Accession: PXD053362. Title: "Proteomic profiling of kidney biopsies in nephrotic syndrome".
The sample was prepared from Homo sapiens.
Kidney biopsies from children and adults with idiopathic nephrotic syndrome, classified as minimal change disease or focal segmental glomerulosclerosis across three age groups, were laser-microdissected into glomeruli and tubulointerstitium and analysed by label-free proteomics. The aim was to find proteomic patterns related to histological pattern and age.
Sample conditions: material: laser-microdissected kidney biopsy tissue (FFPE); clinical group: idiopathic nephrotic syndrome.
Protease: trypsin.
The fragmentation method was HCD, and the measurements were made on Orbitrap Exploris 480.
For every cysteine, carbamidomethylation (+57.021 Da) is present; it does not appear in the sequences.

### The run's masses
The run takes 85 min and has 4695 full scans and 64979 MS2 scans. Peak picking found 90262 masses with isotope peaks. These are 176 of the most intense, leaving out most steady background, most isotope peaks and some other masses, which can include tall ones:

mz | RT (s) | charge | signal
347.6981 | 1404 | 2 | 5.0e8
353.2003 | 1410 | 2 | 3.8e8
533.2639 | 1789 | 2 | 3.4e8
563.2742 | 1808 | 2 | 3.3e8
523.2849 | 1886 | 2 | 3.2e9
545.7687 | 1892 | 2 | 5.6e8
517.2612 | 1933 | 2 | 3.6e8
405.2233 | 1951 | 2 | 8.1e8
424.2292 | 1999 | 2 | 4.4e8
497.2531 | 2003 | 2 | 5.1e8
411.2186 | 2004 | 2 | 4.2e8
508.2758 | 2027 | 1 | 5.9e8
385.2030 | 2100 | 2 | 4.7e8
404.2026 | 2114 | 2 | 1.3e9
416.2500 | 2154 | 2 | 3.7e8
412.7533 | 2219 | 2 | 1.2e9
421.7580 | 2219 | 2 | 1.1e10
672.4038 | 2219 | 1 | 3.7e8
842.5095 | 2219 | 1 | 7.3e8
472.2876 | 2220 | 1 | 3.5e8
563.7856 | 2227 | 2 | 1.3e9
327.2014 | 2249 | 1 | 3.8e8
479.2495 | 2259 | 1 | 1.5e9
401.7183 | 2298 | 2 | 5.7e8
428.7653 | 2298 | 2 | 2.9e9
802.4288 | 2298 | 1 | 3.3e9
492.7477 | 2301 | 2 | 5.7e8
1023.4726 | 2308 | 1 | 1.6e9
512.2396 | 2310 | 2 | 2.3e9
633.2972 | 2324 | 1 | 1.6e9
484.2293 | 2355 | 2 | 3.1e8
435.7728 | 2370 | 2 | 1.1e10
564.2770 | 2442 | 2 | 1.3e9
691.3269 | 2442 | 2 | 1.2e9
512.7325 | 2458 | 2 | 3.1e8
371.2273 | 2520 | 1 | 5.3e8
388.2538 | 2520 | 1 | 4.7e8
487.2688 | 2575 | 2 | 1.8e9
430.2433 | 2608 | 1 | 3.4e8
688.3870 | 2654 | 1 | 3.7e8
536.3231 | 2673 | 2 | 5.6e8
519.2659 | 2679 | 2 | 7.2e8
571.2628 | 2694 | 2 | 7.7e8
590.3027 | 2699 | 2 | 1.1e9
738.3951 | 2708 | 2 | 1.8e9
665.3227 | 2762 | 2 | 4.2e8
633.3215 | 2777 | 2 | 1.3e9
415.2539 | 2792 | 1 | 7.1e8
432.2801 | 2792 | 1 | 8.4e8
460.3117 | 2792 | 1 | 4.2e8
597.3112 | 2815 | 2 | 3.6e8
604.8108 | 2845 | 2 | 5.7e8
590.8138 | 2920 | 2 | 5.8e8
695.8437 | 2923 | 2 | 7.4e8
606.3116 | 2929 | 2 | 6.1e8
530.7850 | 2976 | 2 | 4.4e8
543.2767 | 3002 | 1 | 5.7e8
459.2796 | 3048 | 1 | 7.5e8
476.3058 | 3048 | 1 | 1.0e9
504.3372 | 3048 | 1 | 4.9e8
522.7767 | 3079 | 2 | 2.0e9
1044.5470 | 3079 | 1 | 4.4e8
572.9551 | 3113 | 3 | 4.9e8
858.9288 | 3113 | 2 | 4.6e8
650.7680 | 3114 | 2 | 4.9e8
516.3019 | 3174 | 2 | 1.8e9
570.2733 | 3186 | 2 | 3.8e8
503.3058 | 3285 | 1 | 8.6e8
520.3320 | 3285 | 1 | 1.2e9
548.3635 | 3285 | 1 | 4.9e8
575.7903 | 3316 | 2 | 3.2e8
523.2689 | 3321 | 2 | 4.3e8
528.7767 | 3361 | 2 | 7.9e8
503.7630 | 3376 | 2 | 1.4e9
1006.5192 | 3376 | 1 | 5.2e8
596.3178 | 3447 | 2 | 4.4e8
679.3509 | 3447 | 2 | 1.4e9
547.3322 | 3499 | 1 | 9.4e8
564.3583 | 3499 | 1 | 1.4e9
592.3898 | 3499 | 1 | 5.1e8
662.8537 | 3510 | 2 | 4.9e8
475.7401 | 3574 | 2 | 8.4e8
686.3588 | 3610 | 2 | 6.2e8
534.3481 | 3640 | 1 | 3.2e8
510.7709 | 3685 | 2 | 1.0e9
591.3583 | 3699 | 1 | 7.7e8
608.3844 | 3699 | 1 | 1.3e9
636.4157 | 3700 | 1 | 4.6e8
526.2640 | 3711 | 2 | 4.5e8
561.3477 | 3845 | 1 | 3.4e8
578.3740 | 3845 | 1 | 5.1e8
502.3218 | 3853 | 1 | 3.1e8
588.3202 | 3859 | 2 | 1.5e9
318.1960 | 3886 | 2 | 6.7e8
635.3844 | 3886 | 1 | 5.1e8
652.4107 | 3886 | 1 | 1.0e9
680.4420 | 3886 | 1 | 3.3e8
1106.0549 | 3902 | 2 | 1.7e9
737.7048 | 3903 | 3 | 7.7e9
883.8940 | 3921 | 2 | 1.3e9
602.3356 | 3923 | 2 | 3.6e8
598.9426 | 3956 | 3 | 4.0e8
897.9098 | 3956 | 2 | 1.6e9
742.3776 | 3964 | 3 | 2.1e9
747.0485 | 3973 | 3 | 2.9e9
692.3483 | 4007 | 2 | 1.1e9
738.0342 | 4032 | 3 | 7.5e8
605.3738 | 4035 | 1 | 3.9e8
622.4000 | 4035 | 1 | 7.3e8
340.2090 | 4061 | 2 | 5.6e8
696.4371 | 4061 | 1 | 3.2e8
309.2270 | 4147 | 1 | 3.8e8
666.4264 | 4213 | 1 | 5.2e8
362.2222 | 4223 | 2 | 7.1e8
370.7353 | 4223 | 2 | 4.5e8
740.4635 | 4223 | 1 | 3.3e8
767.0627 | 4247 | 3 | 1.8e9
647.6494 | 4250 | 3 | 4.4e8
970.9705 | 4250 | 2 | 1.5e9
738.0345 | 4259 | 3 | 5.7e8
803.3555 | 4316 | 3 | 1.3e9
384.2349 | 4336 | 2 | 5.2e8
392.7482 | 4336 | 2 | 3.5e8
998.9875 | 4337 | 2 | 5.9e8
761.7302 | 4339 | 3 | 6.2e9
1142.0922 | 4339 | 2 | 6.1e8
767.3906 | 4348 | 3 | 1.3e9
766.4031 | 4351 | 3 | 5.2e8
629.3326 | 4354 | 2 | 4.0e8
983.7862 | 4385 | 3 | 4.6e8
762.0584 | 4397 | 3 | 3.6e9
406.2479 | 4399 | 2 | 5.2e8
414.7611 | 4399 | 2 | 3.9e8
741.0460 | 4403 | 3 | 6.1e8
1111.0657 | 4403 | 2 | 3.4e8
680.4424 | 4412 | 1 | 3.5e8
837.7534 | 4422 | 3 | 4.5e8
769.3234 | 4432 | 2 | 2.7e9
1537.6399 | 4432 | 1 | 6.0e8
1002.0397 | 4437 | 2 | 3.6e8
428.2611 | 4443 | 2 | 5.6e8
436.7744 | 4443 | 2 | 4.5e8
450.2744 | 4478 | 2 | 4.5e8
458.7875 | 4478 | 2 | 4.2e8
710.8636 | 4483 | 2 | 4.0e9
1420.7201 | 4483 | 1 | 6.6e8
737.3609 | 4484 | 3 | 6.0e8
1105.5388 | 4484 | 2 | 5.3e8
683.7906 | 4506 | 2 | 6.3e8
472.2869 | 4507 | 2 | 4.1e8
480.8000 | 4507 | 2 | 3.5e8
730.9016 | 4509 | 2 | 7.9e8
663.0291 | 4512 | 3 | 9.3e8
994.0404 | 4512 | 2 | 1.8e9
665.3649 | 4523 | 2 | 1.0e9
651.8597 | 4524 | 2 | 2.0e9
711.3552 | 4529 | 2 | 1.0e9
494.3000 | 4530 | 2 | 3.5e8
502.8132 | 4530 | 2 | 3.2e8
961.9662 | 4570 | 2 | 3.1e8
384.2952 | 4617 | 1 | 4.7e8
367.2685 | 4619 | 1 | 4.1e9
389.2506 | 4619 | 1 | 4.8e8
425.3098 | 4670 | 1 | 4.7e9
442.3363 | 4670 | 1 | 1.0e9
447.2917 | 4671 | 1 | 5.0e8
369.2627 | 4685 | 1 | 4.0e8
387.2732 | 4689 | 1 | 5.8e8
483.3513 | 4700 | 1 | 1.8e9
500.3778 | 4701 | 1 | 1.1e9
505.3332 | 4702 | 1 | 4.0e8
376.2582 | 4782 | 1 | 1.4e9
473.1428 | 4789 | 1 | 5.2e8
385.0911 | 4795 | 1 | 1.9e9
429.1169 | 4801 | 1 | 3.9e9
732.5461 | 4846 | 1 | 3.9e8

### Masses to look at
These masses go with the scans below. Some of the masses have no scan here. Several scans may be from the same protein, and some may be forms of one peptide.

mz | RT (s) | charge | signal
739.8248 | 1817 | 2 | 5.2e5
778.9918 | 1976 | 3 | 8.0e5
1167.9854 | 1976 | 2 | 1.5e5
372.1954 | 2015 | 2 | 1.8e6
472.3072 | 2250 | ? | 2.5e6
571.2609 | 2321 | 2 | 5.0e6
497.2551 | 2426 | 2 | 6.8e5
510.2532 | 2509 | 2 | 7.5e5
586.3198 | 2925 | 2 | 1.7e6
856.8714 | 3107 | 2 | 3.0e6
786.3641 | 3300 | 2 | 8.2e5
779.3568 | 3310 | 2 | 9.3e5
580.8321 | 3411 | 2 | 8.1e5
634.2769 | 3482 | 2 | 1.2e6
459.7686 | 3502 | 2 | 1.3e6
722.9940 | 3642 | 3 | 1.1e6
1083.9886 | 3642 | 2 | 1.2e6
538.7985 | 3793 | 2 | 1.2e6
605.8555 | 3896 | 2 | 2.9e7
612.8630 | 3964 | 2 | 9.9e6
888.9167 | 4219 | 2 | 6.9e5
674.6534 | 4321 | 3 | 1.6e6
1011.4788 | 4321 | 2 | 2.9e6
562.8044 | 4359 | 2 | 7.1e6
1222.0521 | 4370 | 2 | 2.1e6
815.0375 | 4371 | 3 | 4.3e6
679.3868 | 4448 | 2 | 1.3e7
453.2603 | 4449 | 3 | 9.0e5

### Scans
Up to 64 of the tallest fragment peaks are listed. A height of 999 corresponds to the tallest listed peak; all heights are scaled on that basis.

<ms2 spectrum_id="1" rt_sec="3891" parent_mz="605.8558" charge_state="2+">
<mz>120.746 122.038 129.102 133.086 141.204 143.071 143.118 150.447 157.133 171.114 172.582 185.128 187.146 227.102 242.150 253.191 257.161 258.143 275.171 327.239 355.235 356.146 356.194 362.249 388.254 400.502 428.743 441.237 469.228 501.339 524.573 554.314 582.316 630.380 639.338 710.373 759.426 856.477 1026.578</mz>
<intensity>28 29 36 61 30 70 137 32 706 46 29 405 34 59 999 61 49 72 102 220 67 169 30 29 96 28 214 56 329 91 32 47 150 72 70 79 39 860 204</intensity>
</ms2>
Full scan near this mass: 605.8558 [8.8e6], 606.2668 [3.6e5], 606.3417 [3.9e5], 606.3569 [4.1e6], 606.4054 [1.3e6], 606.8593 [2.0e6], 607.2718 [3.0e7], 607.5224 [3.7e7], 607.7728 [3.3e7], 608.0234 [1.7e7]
Interpretation: AIGLPEELIQK
Estimated probability: 0.99
Not ruled out: none
Protein: Fatty acid-binding protein, liver (FABP1, P07148)
Annotated peaks:
* 129.102 = y1-H2O
* 143.118 = int. IG-CO
* 157.133 = a2
* 171.114 = int. IG
* 185.128 = b2
* 227.102 = int. PE
* 242.150 = b3
* 257.161 = y2-H2O
* 258.143 = y2-NH3
* 275.171 = y2
* 327.239 = a4
* 355.235 = b4
* 356.146 = int. PEE
* 388.254 = y3
* 428.743 = y7^2
* 469.228 = int. LPEE
* 501.339 = y4
* 582.316 = int. PEELI
* 630.380 = y5
* 710.373 = b7
* 759.426 = y6
* 856.477 = y7
* 1026.578 = y9

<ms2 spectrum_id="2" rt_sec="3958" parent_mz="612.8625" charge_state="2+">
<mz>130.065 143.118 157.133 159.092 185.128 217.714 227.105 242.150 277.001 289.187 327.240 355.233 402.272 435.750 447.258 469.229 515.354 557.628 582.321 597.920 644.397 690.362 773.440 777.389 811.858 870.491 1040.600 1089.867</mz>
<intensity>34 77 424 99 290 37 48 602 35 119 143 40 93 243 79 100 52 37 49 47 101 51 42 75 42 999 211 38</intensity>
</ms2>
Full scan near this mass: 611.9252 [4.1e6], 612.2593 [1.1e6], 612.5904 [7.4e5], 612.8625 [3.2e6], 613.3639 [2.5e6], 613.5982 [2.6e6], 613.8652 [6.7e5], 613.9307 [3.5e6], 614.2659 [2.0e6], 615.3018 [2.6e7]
Interpretation: unassigned

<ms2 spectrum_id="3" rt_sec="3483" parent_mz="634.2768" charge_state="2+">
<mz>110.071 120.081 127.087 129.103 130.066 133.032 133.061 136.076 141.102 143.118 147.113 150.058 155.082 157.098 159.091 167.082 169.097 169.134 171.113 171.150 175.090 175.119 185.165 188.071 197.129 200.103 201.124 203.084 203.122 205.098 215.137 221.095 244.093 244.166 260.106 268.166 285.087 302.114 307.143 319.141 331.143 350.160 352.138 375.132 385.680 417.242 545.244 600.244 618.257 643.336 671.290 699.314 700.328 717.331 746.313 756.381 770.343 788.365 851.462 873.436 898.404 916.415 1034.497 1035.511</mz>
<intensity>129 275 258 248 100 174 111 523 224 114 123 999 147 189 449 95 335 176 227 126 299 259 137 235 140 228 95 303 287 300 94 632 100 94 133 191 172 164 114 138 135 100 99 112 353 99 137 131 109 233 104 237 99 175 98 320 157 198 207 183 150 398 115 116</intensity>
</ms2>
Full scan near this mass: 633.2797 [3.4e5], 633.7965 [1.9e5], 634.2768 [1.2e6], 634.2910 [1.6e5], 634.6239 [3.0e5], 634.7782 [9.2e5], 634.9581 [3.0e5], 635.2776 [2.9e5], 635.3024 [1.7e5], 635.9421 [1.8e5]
Interpretation: VAMQDATAQMAM
Estimated probability: 0.99
Not ruled out: none
Protein: Aconitate hydratase, mitochondrial (ACO2, Q99798)
Annotated peaks:
* 143.118 = a2
* 150.058 = y1
* 171.113 = b2
* 203.084 = y2-H2O
* 221.095 = y2
* 331.143 = int. AMQ
* 352.138 = y3
* 375.132 = int. MQD
* 545.244 = b5
* 699.314 = b7-H2O
* 717.331 = b7
* 770.343 = b8-H2O
* 788.365 = b8
* 898.404 = b9-H2O
* 916.415 = b9

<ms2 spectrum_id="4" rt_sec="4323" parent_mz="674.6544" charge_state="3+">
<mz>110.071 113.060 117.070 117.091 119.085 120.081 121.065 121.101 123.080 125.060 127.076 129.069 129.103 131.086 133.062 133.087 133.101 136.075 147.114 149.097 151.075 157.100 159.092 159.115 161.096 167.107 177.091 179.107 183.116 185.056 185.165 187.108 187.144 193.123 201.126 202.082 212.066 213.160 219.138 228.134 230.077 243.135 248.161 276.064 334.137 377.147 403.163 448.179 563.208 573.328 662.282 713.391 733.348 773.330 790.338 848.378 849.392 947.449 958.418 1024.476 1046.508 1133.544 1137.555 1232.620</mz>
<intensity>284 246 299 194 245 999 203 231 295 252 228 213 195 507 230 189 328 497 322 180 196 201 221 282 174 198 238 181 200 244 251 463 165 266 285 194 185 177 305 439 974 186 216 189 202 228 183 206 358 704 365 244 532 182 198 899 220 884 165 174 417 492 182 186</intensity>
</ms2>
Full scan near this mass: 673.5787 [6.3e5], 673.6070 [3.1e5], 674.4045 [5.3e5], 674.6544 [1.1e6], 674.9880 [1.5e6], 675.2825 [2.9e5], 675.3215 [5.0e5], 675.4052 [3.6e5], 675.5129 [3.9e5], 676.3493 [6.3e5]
Interpretation: DNFADVQVSVVDCPDLTK
Estimated probability: 0.99
Not ruled out: none
Protein: Ester hydrolase C11orf54 (C11orf54, Q9H0W9)
Annotated peaks:
* 120.081 = imm. F
* 129.103 = y1-H2O
* 147.114 = y1
* 187.108 = int. VS
* 202.082 = a2
* 212.066 = b2-H2O
* 228.134 = int. VQ
* 230.077 = b2
* 248.161 = y2
* 276.064 = int. DC
* 334.137 = int. FAD
* 377.147 = b3
* 448.179 = b4
* 563.208 = b5
* 573.328 = y5
* 662.282 = b6
* 733.348 = y6
* 790.338 = b7
* 848.378 = y7
* 947.449 = y8
* 958.418 = b9-H2O
* 1046.508 = y9
* 1133.544 = y10
* 1232.620 = y11

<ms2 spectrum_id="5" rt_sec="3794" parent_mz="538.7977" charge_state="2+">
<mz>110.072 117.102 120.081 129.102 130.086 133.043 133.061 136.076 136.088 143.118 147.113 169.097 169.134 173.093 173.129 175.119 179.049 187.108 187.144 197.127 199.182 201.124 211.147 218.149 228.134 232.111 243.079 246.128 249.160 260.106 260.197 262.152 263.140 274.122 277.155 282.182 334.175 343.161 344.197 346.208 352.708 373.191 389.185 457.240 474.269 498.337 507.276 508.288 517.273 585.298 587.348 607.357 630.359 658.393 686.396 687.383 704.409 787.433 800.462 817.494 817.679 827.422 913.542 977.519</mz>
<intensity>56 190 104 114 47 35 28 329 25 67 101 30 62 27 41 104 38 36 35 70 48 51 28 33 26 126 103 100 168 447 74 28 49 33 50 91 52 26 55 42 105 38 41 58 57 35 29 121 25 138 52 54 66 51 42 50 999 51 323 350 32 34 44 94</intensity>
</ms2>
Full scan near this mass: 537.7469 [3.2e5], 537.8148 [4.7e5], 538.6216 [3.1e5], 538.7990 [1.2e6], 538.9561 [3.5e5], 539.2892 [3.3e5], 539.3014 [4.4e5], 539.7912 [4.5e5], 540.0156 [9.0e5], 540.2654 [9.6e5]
Interpretation: VCLPVFVSR
Estimated probability: 0.99
Not ruled out: none
Protein: Ester hydrolase C11orf54 (C11orf54, Q9H0W9)
Annotated peaks:
* 120.081 = imm. F
* 133.043 = imm. C(cam)
* 169.097 = int. VS-H2O
* 169.134 = int. PV-CO
* 175.119 = y1
* 187.108 = int. VS
* 197.127 = int. PV
* 211.147 = int. LP
* 232.111 = a2
* 246.128 = int. CL-CO
* 260.106 = b2
* 262.152 = y2
* 274.122 = int. CL
* 334.175 = int. FVS
* 344.197 = y3-NH3
* 352.708 = y6^2
* 373.191 = b3
* 508.288 = y4
* 607.357 = y5
* 686.396 = y6-H2O
* 687.383 = y6-NH3
* 704.409 = y6
* 800.462 = y7-NH3
* 817.494 = y7
* 977.519 = y8

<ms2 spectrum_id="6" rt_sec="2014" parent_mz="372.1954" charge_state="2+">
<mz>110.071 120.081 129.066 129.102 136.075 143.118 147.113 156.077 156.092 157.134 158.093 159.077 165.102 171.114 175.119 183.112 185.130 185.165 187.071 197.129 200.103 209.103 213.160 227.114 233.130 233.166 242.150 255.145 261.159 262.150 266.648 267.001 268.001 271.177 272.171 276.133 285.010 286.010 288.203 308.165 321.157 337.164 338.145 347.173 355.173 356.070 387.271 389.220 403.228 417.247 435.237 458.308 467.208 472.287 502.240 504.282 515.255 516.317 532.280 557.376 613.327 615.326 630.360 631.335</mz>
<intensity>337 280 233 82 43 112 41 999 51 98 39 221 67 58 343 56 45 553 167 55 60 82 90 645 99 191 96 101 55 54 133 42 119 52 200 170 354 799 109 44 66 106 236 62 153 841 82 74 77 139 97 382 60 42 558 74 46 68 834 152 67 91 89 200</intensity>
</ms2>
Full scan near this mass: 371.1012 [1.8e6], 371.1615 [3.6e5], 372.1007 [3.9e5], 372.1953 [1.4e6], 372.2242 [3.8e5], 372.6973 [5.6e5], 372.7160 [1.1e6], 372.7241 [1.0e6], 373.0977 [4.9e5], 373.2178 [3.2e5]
Interpretation: GALFQAH
Estimated probability: 0.95
Not ruled out: none
Protein: Acyl-coenzyme A thioesterase 1 (ACOT1, Q86TX2) (or a close relative)
Annotated peaks:
* 110.071 = imm. H
* 120.081 = imm. F
* 129.066 = b2
* 156.077 = y1
* 209.103 = y2-H2O
* 227.114 = y2
* 242.150 = b3
* 308.165 = y5^2
* 337.164 = y3-H2O
* 338.145 = y3-NH3
* 347.173 = int. FQA
* 355.173 = y3
* 389.220 = b4
* 502.240 = y4
* 615.326 = y5

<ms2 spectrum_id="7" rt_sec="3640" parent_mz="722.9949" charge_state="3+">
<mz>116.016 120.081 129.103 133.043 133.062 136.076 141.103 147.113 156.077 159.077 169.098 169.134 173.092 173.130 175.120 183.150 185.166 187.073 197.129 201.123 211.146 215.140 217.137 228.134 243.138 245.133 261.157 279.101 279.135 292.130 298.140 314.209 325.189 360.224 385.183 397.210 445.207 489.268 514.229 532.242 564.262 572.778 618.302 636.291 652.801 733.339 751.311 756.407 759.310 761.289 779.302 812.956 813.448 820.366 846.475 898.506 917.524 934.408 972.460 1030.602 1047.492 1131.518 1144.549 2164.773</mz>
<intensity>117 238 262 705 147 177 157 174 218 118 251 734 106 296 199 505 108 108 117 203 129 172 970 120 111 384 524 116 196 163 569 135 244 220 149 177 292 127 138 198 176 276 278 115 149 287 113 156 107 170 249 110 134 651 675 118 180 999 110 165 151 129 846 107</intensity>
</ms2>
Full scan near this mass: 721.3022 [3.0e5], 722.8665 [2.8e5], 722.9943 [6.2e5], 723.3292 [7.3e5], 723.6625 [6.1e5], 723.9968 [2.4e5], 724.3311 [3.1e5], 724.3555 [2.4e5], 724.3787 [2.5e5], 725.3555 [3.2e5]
Interpretation: IMPAEFSSCPLNSDEEVNK
Estimated probability: 0.99
Not ruled out: none
Protein: Ester hydrolase C11orf54 (C11orf54, Q9H0W9)
Annotated peaks:
* 120.081 = imm. F
* 129.103 = y1-H2O
* 133.043 = imm. C(cam)
* 147.113 = y1
* 217.137 = a2
* 245.133 = b2
* 261.157 = y2
* 298.140 = int. PAE
* 325.189 = int. PLN
* 360.224 = y3
* 445.207 = int. PAEF
* 489.268 = y4
* 532.242 = int. PAEFS
* 564.262 = y10-NH3^2
* 572.778 = y10^2
* 618.302 = y5
* 652.801 = y11^2
* 733.339 = y6
* 820.366 = y7
* 934.408 = y8
* 1047.492 = y9
* 1144.549 = y10

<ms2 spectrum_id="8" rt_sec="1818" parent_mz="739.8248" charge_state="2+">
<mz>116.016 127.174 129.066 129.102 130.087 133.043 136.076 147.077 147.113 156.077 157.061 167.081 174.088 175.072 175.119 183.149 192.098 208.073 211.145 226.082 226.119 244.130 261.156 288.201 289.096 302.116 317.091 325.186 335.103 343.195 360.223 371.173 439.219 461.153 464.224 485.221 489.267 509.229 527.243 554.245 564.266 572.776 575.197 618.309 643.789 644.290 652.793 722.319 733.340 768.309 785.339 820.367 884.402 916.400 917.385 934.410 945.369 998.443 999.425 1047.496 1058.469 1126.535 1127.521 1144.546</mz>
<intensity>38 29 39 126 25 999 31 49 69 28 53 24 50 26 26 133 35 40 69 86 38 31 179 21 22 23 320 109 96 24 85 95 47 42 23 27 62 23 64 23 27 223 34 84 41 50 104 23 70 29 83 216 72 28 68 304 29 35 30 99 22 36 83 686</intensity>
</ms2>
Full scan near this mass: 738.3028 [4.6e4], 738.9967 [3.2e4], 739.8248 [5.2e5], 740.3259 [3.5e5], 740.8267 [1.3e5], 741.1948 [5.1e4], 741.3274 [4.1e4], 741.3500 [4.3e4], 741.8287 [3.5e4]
Compared with scan 7, the neutral mass is about 688.33 Da lighter. Recurring here: scan 7's y5, y6, y7, y8, y9, y10, y10^2 and y11^2.
Interpretation: SSCPLNSDEEVNK
Estimated probability: 0.99
Not ruled out: none
Protein: Ester hydrolase C11orf54 (C11orf54, Q9H0W9)
Annotated peaks:
* 129.102 = y1-H2O
* 130.087 = y1-NH3
* 133.043 = imm. C(cam)
* 147.077 = a2
* 147.113 = y1
* 157.061 = b2-H2O
* 175.072 = b2
* 183.149 = int. PL-CO
* 211.145 = int. PL
* 244.130 = y2-NH3
* 261.156 = y2
* 317.091 = b3-H2O
* 325.186 = int. PLN
* 335.103 = b3
* 343.195 = y3-NH3
* 360.223 = y3
* 371.173 = int. CPL
* 461.153 = int. SDEE
* 485.221 = int. CPLN
* 489.267 = y4
* 527.243 = int. PLNSD
* 564.266 = y10-NH3^2
* 572.776 = y10^2
* 618.309 = y5
* 643.789 = y11-H2O^2
* 644.290 = y11-H2O^2 M+1
* 652.793 = y11^2
* 733.340 = y6
* 820.367 = y7
* 916.400 = y8-H2O
* 917.385 = y8-NH3
* 934.410 = y8
* 1047.496 = y9
* 1126.535 = y10-H2O
* 1127.521 = y10-NH3
* 1144.546 = y10

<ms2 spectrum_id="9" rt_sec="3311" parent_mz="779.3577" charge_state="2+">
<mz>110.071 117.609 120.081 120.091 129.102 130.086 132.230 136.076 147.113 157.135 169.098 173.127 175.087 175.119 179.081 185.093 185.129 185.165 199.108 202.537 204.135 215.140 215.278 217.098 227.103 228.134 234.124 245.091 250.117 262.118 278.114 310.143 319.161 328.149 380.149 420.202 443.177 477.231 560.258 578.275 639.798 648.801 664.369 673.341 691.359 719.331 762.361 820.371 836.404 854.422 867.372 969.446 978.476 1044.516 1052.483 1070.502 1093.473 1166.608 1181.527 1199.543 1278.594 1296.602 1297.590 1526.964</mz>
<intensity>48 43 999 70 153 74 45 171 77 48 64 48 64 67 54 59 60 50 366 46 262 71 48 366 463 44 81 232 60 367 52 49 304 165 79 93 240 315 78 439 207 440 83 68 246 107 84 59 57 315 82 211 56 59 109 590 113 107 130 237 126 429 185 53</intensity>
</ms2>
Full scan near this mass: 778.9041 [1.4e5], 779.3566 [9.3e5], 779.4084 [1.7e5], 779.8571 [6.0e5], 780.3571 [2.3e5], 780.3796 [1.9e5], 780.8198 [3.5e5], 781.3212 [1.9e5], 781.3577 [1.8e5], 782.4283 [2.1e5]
Interpretation: FNPETDYLTGTDGK
Estimated probability: 0.99
Not ruled out: none
Protein: Aconitate hydratase, mitochondrial (ACO2, Q99798)
Annotated peaks:
* 120.081 = imm. F
* 129.102 = y1-H2O
* 130.086 = y1-NH3
* 136.076 = imm. Y
* 147.113 = y1
* 199.108 = int. PE-CO
* 204.135 = y2
* 215.140 = int. LT
* 227.103 = int. PE
* 234.124 = a2
* 245.091 = b2-NH3
* 262.118 = b2
* 319.161 = y3
* 328.149 = int. PET
* 420.202 = y4
* 443.177 = int. PETD
* 477.231 = y5
* 560.258 = y6-H2O
* 578.275 = y6
* 639.798 = y12-H2O^2
* 648.801 = y12^2
* 673.341 = y7-H2O
* 691.359 = y7
* 836.404 = y8-H2O
* 854.422 = y8
* 969.446 = y9
* 1052.483 = y10-H2O
* 1070.502 = y10
* 1181.527 = y11-H2O
* 1199.543 = y11
* 1278.594 = y12-H2O
* 1296.602 = y12

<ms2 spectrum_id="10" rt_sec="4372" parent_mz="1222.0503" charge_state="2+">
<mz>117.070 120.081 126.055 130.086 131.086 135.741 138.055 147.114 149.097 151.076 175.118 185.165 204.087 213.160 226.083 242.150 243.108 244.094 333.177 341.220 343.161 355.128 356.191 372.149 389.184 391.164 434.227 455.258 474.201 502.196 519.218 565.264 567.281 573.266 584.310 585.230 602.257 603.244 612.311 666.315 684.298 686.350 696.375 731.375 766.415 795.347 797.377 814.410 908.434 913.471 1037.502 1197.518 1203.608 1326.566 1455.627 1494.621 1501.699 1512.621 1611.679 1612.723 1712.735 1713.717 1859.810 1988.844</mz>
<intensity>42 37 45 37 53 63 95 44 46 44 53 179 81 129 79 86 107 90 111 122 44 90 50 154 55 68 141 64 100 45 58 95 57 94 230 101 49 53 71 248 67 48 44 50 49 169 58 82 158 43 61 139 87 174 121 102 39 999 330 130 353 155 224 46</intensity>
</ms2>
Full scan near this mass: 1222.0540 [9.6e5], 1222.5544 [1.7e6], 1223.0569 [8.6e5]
Interpretation: VIQNEFTVGEECELETMTGEK
Estimated probability: 0.99
Not ruled out: none
Protein: Fatty acid-binding protein, liver (FABP1, P07148) (or a close relative)
Annotated peaks:
* 120.081 = imm. F
* 130.086 = y1-NH3
* 147.114 = y1
* 185.165 = a2
* 213.160 = b2
* 226.083 = int. NE-H2O
* 242.150 = int. IQ
* 243.108 = int. QN
* 244.094 = int. NE
* 333.177 = y3
* 341.220 = b3
* 391.164 = int. NEF
* 434.227 = y4
* 455.258 = b4
* 519.218 = int. QNEF
* 565.264 = y5
* 567.281 = b5-NH3
* 584.310 = b5
* 666.315 = y6
* 731.375 = b6
* 795.347 = y7
* 814.410 = b7-H2O
* 908.434 = y8
* 913.471 = b8-H2O
* 1037.502 = y9
* 1197.518 = y10
* 1326.566 = y11
* 1455.627 = y12
* 1494.621 = y13-H2O
* 1512.621 = y13
* 1611.679 = y14
* 1712.735 = y15
* 1859.810 = y16
* 1988.844 = y17

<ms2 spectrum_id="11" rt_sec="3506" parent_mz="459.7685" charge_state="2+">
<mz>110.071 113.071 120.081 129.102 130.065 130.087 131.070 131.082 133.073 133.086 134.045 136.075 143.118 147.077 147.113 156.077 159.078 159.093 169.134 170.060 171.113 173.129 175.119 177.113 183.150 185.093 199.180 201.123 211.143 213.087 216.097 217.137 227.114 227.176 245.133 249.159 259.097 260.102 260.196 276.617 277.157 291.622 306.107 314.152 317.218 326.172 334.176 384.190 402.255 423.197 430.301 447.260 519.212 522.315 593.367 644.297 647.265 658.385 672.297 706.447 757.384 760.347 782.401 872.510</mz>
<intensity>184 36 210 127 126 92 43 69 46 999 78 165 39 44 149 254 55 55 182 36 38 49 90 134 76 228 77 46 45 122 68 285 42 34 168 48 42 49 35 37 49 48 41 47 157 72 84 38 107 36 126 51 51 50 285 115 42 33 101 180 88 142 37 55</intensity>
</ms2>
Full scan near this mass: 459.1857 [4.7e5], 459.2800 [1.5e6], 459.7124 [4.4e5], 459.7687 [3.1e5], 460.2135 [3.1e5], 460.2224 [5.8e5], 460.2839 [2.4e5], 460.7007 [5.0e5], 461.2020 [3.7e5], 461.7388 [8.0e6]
Interpretation: DPLYIGLK
Estimated probability: 0.99
Not ruled out: none
Protein: NADP-dependent malic enzyme, mitochondrial (ME3, Q16798)
Annotated peaks:
* 129.102 = y1-H2O
* 130.087 = y1-NH3
* 136.075 = imm. Y
* 147.113 = y1
* 185.093 = a2
* 213.087 = b2
* 260.196 = y2
* 317.218 = y3
* 326.172 = b3
* 334.176 = int. YIG
* 402.255 = y7^2
* 430.301 = y4
* 447.260 = int. LYIG
* 593.367 = y5
* 706.447 = y6

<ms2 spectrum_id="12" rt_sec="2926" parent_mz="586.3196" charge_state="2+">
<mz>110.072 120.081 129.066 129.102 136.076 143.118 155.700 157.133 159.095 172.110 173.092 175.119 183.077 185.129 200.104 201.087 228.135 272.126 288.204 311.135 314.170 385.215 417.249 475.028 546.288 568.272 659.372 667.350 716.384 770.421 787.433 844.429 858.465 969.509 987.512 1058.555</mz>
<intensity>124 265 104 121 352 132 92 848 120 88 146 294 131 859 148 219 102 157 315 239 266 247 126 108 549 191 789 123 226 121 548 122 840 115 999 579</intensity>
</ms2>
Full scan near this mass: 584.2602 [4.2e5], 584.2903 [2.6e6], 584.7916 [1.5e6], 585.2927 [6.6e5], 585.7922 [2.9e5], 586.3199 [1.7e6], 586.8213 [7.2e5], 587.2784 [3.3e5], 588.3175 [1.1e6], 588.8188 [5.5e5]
Interpretation: LAEAQIEELR
Estimated probability: 0.99
Not ruled out: none
Protein: Diablo IAP-binding mitochondrial protein (DIABLO, Q9NR28)
Annotated peaks:
* 157.133 = a2
* 172.110 = int. AQ-CO
* 173.092 = int. AE-CO
* 175.119 = y1
* 183.077 = int. AE-H2O
* 185.129 = b2
* 200.104 = int. AQ
* 201.087 = int. AE
* 272.126 = int. AEA
* 288.204 = y2
* 314.170 = b3
* 385.215 = b4
* 417.249 = y3
* 546.288 = y4
* 659.372 = y5
* 787.433 = y6
* 858.465 = y7
* 969.509 = y8-H2O
* 987.512 = y8
* 1058.555 = y9

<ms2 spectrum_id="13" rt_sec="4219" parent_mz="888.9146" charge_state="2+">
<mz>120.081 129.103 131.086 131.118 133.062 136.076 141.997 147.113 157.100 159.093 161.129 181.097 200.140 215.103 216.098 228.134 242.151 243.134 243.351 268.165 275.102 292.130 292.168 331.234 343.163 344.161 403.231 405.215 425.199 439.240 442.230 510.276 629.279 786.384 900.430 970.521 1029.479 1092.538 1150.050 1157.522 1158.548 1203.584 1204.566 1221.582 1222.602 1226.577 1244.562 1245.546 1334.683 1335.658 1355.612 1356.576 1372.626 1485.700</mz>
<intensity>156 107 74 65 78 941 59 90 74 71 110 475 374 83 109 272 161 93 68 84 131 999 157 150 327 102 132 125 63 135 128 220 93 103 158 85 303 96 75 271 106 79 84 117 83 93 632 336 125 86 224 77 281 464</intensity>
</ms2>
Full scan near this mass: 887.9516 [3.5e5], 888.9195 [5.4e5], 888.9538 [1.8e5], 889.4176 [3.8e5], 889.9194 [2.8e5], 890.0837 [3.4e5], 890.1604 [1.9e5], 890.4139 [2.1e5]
Interpretation: no reliable match

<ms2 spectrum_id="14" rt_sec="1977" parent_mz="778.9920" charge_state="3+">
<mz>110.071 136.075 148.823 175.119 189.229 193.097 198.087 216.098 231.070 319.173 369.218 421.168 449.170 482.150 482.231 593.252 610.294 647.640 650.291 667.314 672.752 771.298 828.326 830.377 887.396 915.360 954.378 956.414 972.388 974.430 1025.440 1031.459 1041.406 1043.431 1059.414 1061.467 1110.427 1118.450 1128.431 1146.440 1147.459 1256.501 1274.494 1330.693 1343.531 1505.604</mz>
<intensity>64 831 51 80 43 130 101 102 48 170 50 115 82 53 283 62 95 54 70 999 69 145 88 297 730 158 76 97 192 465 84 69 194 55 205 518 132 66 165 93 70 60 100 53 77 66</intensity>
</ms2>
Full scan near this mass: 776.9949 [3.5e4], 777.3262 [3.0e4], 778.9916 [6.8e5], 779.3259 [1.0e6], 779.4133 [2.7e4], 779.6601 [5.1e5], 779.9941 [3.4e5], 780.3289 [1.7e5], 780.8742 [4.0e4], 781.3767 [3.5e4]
Interpretation: (-17.03)-QSSYGQHGSGSSQSSGYGQYGSR
Estimated probability: 0.99
Not ruled out: none
Protein: Filaggrin-2 (FLG2, Q5D862), a common contaminant
Annotated peaks:
* 110.071 = imm. H
* 136.075 = imm. Y
* 175.119 = y1
* 198.087 = int. SQ-H2O
* 216.098 = int. SQ
* 319.173 = y3
* 421.168 = a4
* 449.170 = b4
* 482.231 = y4
* 610.294 = y5
* 650.291 = y6-NH3
* 667.314 = y6
* 672.752 = b14-NH3^2
* 771.298 = b7
* 828.326 = b8
* 830.377 = y7
* 887.396 = y8
* 915.360 = b9
* 954.378 = b10-H2O
* 956.414 = y9-H2O
* 972.388 = b10
* 974.430 = y9
* 1025.440 = y20^2
* 1041.406 = b11-H2O
* 1059.414 = b11
* 1061.467 = y10
* 1118.450 = a12
* 1128.431 = b12-H2O
* 1146.440 = b12
* 1256.501 = b13-H2O
* 1274.494 = b13
* 1343.531 = b14-H2O
* 1505.604 = b16

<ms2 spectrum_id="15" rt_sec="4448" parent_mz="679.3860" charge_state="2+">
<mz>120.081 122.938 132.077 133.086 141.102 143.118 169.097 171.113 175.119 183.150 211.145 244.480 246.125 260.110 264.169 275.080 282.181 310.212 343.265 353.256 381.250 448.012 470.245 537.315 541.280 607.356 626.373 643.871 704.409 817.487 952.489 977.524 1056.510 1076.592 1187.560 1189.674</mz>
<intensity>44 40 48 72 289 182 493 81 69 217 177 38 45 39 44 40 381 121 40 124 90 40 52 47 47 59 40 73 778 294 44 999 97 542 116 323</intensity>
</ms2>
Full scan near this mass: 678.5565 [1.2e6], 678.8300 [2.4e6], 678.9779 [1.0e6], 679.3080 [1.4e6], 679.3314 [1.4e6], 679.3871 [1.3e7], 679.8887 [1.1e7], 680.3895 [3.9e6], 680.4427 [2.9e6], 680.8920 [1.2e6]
Against scan 5, this peptide measures about 281.18 Da heavier. The peaks in common include scan 5's y1, y5, y6, y7 and y8. Moved by the same mass: that scan's b2 to 541.280 (b5 here).
Interpretation: APLVCLPVFVSR
Estimated probability: 0.99
Not ruled out: none
Protein: Ester hydrolase C11orf54 (C11orf54, Q9H0W9)
Annotated peaks:
* 120.081 = imm. F
* 141.102 = a2
* 169.097 = b2
* 175.119 = y1
* 183.150 = int. PL-CO
* 211.145 = int. PL
* 264.169 = b3-H2O
* 282.181 = b3
* 310.212 = int. PLV
* 353.256 = a4
* 381.250 = b4
* 470.245 = int. PLVC
* 541.280 = b5
* 607.356 = y5
* 643.871 = y11^2
* 704.409 = y6
* 817.487 = y7
* 977.524 = y8
* 1076.592 = y9
* 1189.674 = y10

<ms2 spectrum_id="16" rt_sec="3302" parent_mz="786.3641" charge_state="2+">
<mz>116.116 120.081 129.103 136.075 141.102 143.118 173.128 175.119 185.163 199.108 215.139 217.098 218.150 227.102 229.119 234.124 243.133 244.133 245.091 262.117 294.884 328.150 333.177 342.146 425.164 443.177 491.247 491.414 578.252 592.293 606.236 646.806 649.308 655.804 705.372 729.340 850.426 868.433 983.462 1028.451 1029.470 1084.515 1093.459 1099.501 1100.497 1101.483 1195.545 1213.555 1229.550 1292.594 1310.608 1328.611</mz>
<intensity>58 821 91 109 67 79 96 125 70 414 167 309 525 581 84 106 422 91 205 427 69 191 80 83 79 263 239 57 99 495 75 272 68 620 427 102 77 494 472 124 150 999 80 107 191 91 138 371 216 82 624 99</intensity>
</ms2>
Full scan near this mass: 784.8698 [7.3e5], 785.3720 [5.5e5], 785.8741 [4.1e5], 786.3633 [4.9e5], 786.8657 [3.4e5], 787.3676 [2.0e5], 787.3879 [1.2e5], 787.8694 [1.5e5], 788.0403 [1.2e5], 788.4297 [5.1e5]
Interpretation: no confident match

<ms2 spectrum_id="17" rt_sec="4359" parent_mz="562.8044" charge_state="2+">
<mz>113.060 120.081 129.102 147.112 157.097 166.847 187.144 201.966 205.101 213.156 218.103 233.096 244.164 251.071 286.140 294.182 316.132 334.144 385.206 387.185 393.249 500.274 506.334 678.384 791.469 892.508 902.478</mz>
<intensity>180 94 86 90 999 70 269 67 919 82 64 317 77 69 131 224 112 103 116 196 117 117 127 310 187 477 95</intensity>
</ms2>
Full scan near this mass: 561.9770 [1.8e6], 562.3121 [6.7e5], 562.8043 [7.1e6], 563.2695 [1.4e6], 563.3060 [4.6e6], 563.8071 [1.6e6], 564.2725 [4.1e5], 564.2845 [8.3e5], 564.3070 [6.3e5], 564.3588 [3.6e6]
Interpretation: TMTLGDIVFK
Estimated probability: 0.99
Not ruled out: none
Protein: Fatty acid-binding protein, liver (FABP1, P07148) (or a close relative)
Annotated peaks:
* 120.081 = imm. F
* 129.102 = y1-H2O
* 147.112 = y1
* 205.101 = a2
* 233.096 = b2
* 286.140 = int. LGD
* 294.182 = y2
* 316.132 = b3-H2O
* 334.144 = b3
* 385.206 = int. GDIV
* 387.185 = int. TLGD
* 393.249 = y3
* 506.334 = y4
* 678.384 = y6
* 791.469 = y7
* 892.508 = y8

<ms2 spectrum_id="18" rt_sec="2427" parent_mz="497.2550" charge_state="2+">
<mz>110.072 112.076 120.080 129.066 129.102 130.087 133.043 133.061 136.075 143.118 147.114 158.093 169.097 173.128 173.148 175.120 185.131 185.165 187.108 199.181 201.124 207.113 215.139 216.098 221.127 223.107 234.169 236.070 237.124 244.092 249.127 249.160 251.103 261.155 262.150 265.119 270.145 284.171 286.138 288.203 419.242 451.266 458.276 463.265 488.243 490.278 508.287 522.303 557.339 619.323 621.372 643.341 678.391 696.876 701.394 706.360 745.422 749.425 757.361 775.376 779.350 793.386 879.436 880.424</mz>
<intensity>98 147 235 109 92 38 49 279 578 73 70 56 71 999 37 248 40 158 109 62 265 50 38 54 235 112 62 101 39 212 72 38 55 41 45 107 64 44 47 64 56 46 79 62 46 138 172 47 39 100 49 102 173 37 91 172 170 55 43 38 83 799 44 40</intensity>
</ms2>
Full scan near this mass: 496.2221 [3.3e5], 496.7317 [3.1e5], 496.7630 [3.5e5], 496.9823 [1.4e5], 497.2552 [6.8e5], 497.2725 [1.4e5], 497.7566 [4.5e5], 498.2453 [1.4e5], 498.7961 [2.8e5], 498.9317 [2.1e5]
Interpretation: SLSSEALMR
Estimated probability: 0.99
Not ruled out: none
Protein: Diablo IAP-binding mitochondrial protein (DIABLO, Q9NR28)
Annotated peaks:
* 158.093 = y1-NH3
* 173.128 = a2
* 175.120 = y1
* 201.124 = b2
* 270.145 = b3-H2O
* 419.242 = y3
* 488.243 = precursor-H2O^2
* 490.278 = y4
* 619.323 = y5
* 706.360 = y6
* 775.376 = y7-H2O
* 793.386 = y7

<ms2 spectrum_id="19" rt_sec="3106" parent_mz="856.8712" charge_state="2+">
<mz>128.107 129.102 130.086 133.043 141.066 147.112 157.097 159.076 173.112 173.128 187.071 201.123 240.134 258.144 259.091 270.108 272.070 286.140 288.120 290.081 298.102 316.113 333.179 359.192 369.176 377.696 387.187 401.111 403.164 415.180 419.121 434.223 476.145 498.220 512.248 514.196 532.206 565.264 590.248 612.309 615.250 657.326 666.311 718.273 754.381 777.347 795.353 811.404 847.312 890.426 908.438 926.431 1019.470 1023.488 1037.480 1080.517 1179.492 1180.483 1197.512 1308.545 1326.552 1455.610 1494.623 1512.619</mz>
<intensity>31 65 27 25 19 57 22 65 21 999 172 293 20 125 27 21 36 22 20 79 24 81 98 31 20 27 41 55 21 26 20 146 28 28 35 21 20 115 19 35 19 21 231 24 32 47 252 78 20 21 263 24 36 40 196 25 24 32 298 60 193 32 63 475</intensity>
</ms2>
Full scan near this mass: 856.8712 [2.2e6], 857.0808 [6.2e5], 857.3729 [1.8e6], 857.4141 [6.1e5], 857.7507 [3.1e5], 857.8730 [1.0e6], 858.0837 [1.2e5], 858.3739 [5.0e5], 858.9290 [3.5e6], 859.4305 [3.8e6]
Compared with scan 10, the neutral mass is about 730.36 Da lighter. The peaks in common include that scan's y5, y6, y7, y8, y9, y10, y11 and y13.
Interpretation: TVGEECELETMTGEK
Estimated probability: 0.99
Not ruled out: none
Protein: Fatty acid-binding protein, liver (FABP1, P07148) (or a close relative)
Annotated peaks:
* 129.102 = y1-H2O
* 130.086 = y1-NH3
* 133.043 = imm. C(cam)
* 141.066 = int. TG-H2O
* 147.112 = y1
* 157.097 = int. VG
* 159.076 = int. TG
* 173.128 = a2
* 187.071 = int. GE
* 201.123 = b2
* 240.134 = b3-H2O
* 258.144 = b3
* 259.091 = int. EE
* 270.108 = int. TGE-H2O
* 272.070 = int. EC-H2O
* 286.140 = int. VGE
* 288.120 = int. TGE
* 290.081 = int. EC
* 298.102 = int. GEE-H2O
* 316.113 = int. GEE
* 333.179 = y3
* 359.192 = a4
* 369.176 = b4-H2O
* 387.187 = b4
* 401.111 = int. EEC-H2O
* 403.164 = int. CEL
* 415.180 = int. VGEE
* 419.121 = int. EEC
* 434.223 = y4
* 476.145 = int. GEEC
* 498.220 = b5-H2O
* 532.206 = int. ECEL
* 565.264 = y5
* 590.248 = y10-H2O^2
* 666.311 = y6
* 777.347 = y7-H2O
* 795.353 = y7
* 890.426 = y8-H2O
* 908.438 = y8
* 1019.470 = y9-H2O
* 1037.480 = y9
* 1179.492 = y10-H2O
* 1180.483 = y10-NH3
* 1197.512 = y10
* 1308.545 = y11-H2O
* 1326.552 = y11
* 1512.619 = y13

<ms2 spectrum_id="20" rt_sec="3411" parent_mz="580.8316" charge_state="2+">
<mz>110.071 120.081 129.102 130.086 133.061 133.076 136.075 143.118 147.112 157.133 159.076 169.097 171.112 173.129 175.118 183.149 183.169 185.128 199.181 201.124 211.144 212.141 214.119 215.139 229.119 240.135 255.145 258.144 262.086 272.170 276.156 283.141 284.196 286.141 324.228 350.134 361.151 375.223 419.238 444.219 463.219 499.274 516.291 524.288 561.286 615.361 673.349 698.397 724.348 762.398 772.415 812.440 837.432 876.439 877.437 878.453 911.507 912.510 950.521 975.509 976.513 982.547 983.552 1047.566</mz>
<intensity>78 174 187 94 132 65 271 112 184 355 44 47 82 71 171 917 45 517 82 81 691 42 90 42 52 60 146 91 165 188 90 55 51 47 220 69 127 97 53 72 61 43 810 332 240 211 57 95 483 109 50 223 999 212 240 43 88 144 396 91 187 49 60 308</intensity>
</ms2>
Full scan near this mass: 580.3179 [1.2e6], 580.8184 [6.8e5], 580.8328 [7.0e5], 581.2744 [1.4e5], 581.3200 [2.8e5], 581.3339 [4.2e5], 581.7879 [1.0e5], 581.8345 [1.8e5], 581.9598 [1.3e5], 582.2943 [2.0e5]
Interpretation: IPILYGEVEK
Estimated probability: 0.99
Not ruled out: none
Protein: Methionine adenosyltransferase 2 subunit beta (MAT2B, Q9NZL9)
Annotated peaks:
* 129.102 = y1-H2O
* 130.086 = y1-NH3
* 136.075 = imm. Y
* 147.112 = y1
* 183.149 = a2
* 201.124 = int. EV-CO
* 211.144 = b2
* 229.119 = int. EV
* 258.144 = y2-H2O
* 276.156 = y2
* 286.141 = int. GEV
* 324.228 = b3
* 350.134 = int. YGE
* 375.223 = y3
* 463.219 = int. LYGE
* 524.288 = y9^2
* 561.286 = y5
* 673.349 = int. PILYGE
* 724.348 = y6
* 837.432 = y7
* 950.521 = y8
* 1047.566 = y9

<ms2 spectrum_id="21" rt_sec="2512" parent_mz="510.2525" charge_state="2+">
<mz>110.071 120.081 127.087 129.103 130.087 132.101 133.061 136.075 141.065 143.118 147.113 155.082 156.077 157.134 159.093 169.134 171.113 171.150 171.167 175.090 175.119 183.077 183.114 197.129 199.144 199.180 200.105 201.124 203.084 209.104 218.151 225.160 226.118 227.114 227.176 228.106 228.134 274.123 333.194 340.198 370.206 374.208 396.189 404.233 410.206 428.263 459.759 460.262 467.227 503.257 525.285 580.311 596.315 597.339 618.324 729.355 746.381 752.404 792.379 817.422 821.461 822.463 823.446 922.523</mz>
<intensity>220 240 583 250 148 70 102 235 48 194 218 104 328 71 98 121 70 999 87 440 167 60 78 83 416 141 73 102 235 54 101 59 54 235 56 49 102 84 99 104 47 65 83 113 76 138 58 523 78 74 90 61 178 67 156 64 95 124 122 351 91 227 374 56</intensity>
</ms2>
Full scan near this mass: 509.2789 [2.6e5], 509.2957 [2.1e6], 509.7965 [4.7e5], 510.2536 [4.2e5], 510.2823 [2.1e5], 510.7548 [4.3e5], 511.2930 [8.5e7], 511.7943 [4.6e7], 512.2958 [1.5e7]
Interpretation: AMAQVDAWK
Estimated probability: 0.99
Not ruled out: none
Protein: Acyl-coenzyme A thioesterase 1 (ACOT1, Q86TX2) (or a close relative)
Annotated peaks:
* 129.103 = y1-H2O
* 130.087 = y1-NH3
* 147.113 = y1
* 159.093 = imm. W
* 175.090 = a2
* 203.084 = b2
* 274.123 = b3
* 333.194 = y2
* 404.233 = y3
* 618.324 = y5
* 729.355 = y6-NH3
* 746.381 = y6
* 817.422 = y7

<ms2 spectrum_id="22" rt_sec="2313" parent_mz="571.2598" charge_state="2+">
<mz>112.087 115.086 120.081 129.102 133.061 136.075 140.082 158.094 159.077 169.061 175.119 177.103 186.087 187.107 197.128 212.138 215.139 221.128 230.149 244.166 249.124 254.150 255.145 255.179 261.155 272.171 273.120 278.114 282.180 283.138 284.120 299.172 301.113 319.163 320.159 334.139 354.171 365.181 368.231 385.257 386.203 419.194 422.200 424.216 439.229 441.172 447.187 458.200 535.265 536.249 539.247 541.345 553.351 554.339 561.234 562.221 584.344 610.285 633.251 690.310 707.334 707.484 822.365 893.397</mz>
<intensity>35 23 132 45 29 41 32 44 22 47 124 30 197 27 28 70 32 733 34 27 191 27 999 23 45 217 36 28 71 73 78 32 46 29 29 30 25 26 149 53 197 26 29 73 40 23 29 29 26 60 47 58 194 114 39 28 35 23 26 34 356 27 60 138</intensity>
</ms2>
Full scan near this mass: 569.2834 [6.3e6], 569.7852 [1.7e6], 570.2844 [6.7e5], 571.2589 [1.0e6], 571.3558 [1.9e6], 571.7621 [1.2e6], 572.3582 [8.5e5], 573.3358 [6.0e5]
Interpretation: TFADPADYNK
Estimated probability: 0.99
Not ruled out: none
Protein: Aconitate hydratase, mitochondrial (ACO2, Q99798)
Annotated peaks:
* 120.081 = imm. F
* 129.102 = y1-H2O
* 136.075 = imm. Y
* 221.128 = a2
* 249.124 = b2
* 261.155 = y2
* 320.159 = b3
* 334.139 = int. FAD
* 354.171 = y6^2
* 424.216 = y3
* 447.187 = int. PADY
* 539.247 = y4
* 610.285 = y5
* 690.310 = y6-NH3
* 707.334 = y6
* 822.365 = y7
* 893.397 = y8

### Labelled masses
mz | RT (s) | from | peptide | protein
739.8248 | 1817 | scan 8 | SSCPLNSDEEVNK | C11orf54
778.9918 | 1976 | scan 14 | (-17.03)-QSSYGQHGSGSSQSSGYGQYGSR | FLG2, a contaminant
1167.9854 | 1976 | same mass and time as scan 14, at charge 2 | (-17.03)-QSSYGQHGSGSSQSSGYGQYGSR | FLG2, a contaminant
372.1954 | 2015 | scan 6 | GALFQAH | ACOT1 (or a close relative)
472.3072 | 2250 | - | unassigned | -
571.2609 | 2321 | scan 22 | TFADPADYNK | ACO2
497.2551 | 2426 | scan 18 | SLSSEALMR | DIABLO
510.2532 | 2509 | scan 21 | AMAQVDAWK | ACOT1 (or a close relative)
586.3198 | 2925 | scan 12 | LAEAQIEELR | DIABLO
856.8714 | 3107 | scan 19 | TVGEECELETMTGEK | FABP1 (or a close relative)
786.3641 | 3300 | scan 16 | unassigned | -
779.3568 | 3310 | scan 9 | FNPETDYLTGTDGK | ACO2
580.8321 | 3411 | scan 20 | IPILYGEVEK | MAT2B
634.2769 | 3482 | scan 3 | VAMQDATAQMAM | ACO2
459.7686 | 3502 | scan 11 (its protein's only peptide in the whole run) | DPLYIGLK | ME3 (rests on one peptide)
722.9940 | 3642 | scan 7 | IMPAEFSSCPLNSDEEVNK | C11orf54
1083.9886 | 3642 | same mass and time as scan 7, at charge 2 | IMPAEFSSCPLNSDEEVNK | C11orf54
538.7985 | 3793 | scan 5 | VCLPVFVSR | C11orf54
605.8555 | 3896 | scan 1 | AIGLPEELIQK | FABP1
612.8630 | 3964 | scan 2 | unassigned | -
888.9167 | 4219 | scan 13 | unassigned | -
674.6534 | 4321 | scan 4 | DNFADVQVSVVDCPDLTK | C11orf54
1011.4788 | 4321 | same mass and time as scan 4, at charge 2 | DNFADVQVSVVDCPDLTK | C11orf54
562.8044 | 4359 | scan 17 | TMTLGDIVFK | FABP1 (or a close relative)
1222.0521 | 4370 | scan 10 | VIQNEFTVGEECELETMTGEK | FABP1 (or a close relative)
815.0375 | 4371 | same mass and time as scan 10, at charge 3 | VIQNEFTVGEECELETMTGEK | FABP1 (or a close relative)
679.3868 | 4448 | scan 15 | APLVCLPVFVSR | C11orf54
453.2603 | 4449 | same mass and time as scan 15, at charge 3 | APLVCLPVFVSR | C11orf54

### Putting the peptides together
- Scans 1, 10, 17 and 19: 4 peptides of Fatty acid-binding protein, liver (FABP1, P07148). These scans cover residues 21-31, 58-78 and 112-121 of its 127 residues. 3 of the peptides could also come from a close relative.
- Scans 3, 9 and 22: 3 peptides of Aconitate hydratase, mitochondrial (ACO2, Q99798). These scans cover residues 96-107, 507-520 and 708-717 of its 780 residues.
- Scans 4, 5, 7, 8 and 15: 5 peptides of Ester hydrolase C11orf54 (C11orf54, Q9H0W9). These scans cover residues 26-43, 218-236 and 245-256 of its 315 residues.
- Scans 6 and 21: 2 peptides of Acyl-coenzyme A thioesterase 1 (ACOT1, Q86TX2). These scans cover residues 43-49 and 392-400 of its 421 residues. Each could also come from a close relative.
- Scans 12 and 18: 2 peptides of Diablo IAP-binding mitochondrial protein (DIABLO, Q9NR28). These scans cover residues 67-75 and 208-217 of its 239 residues.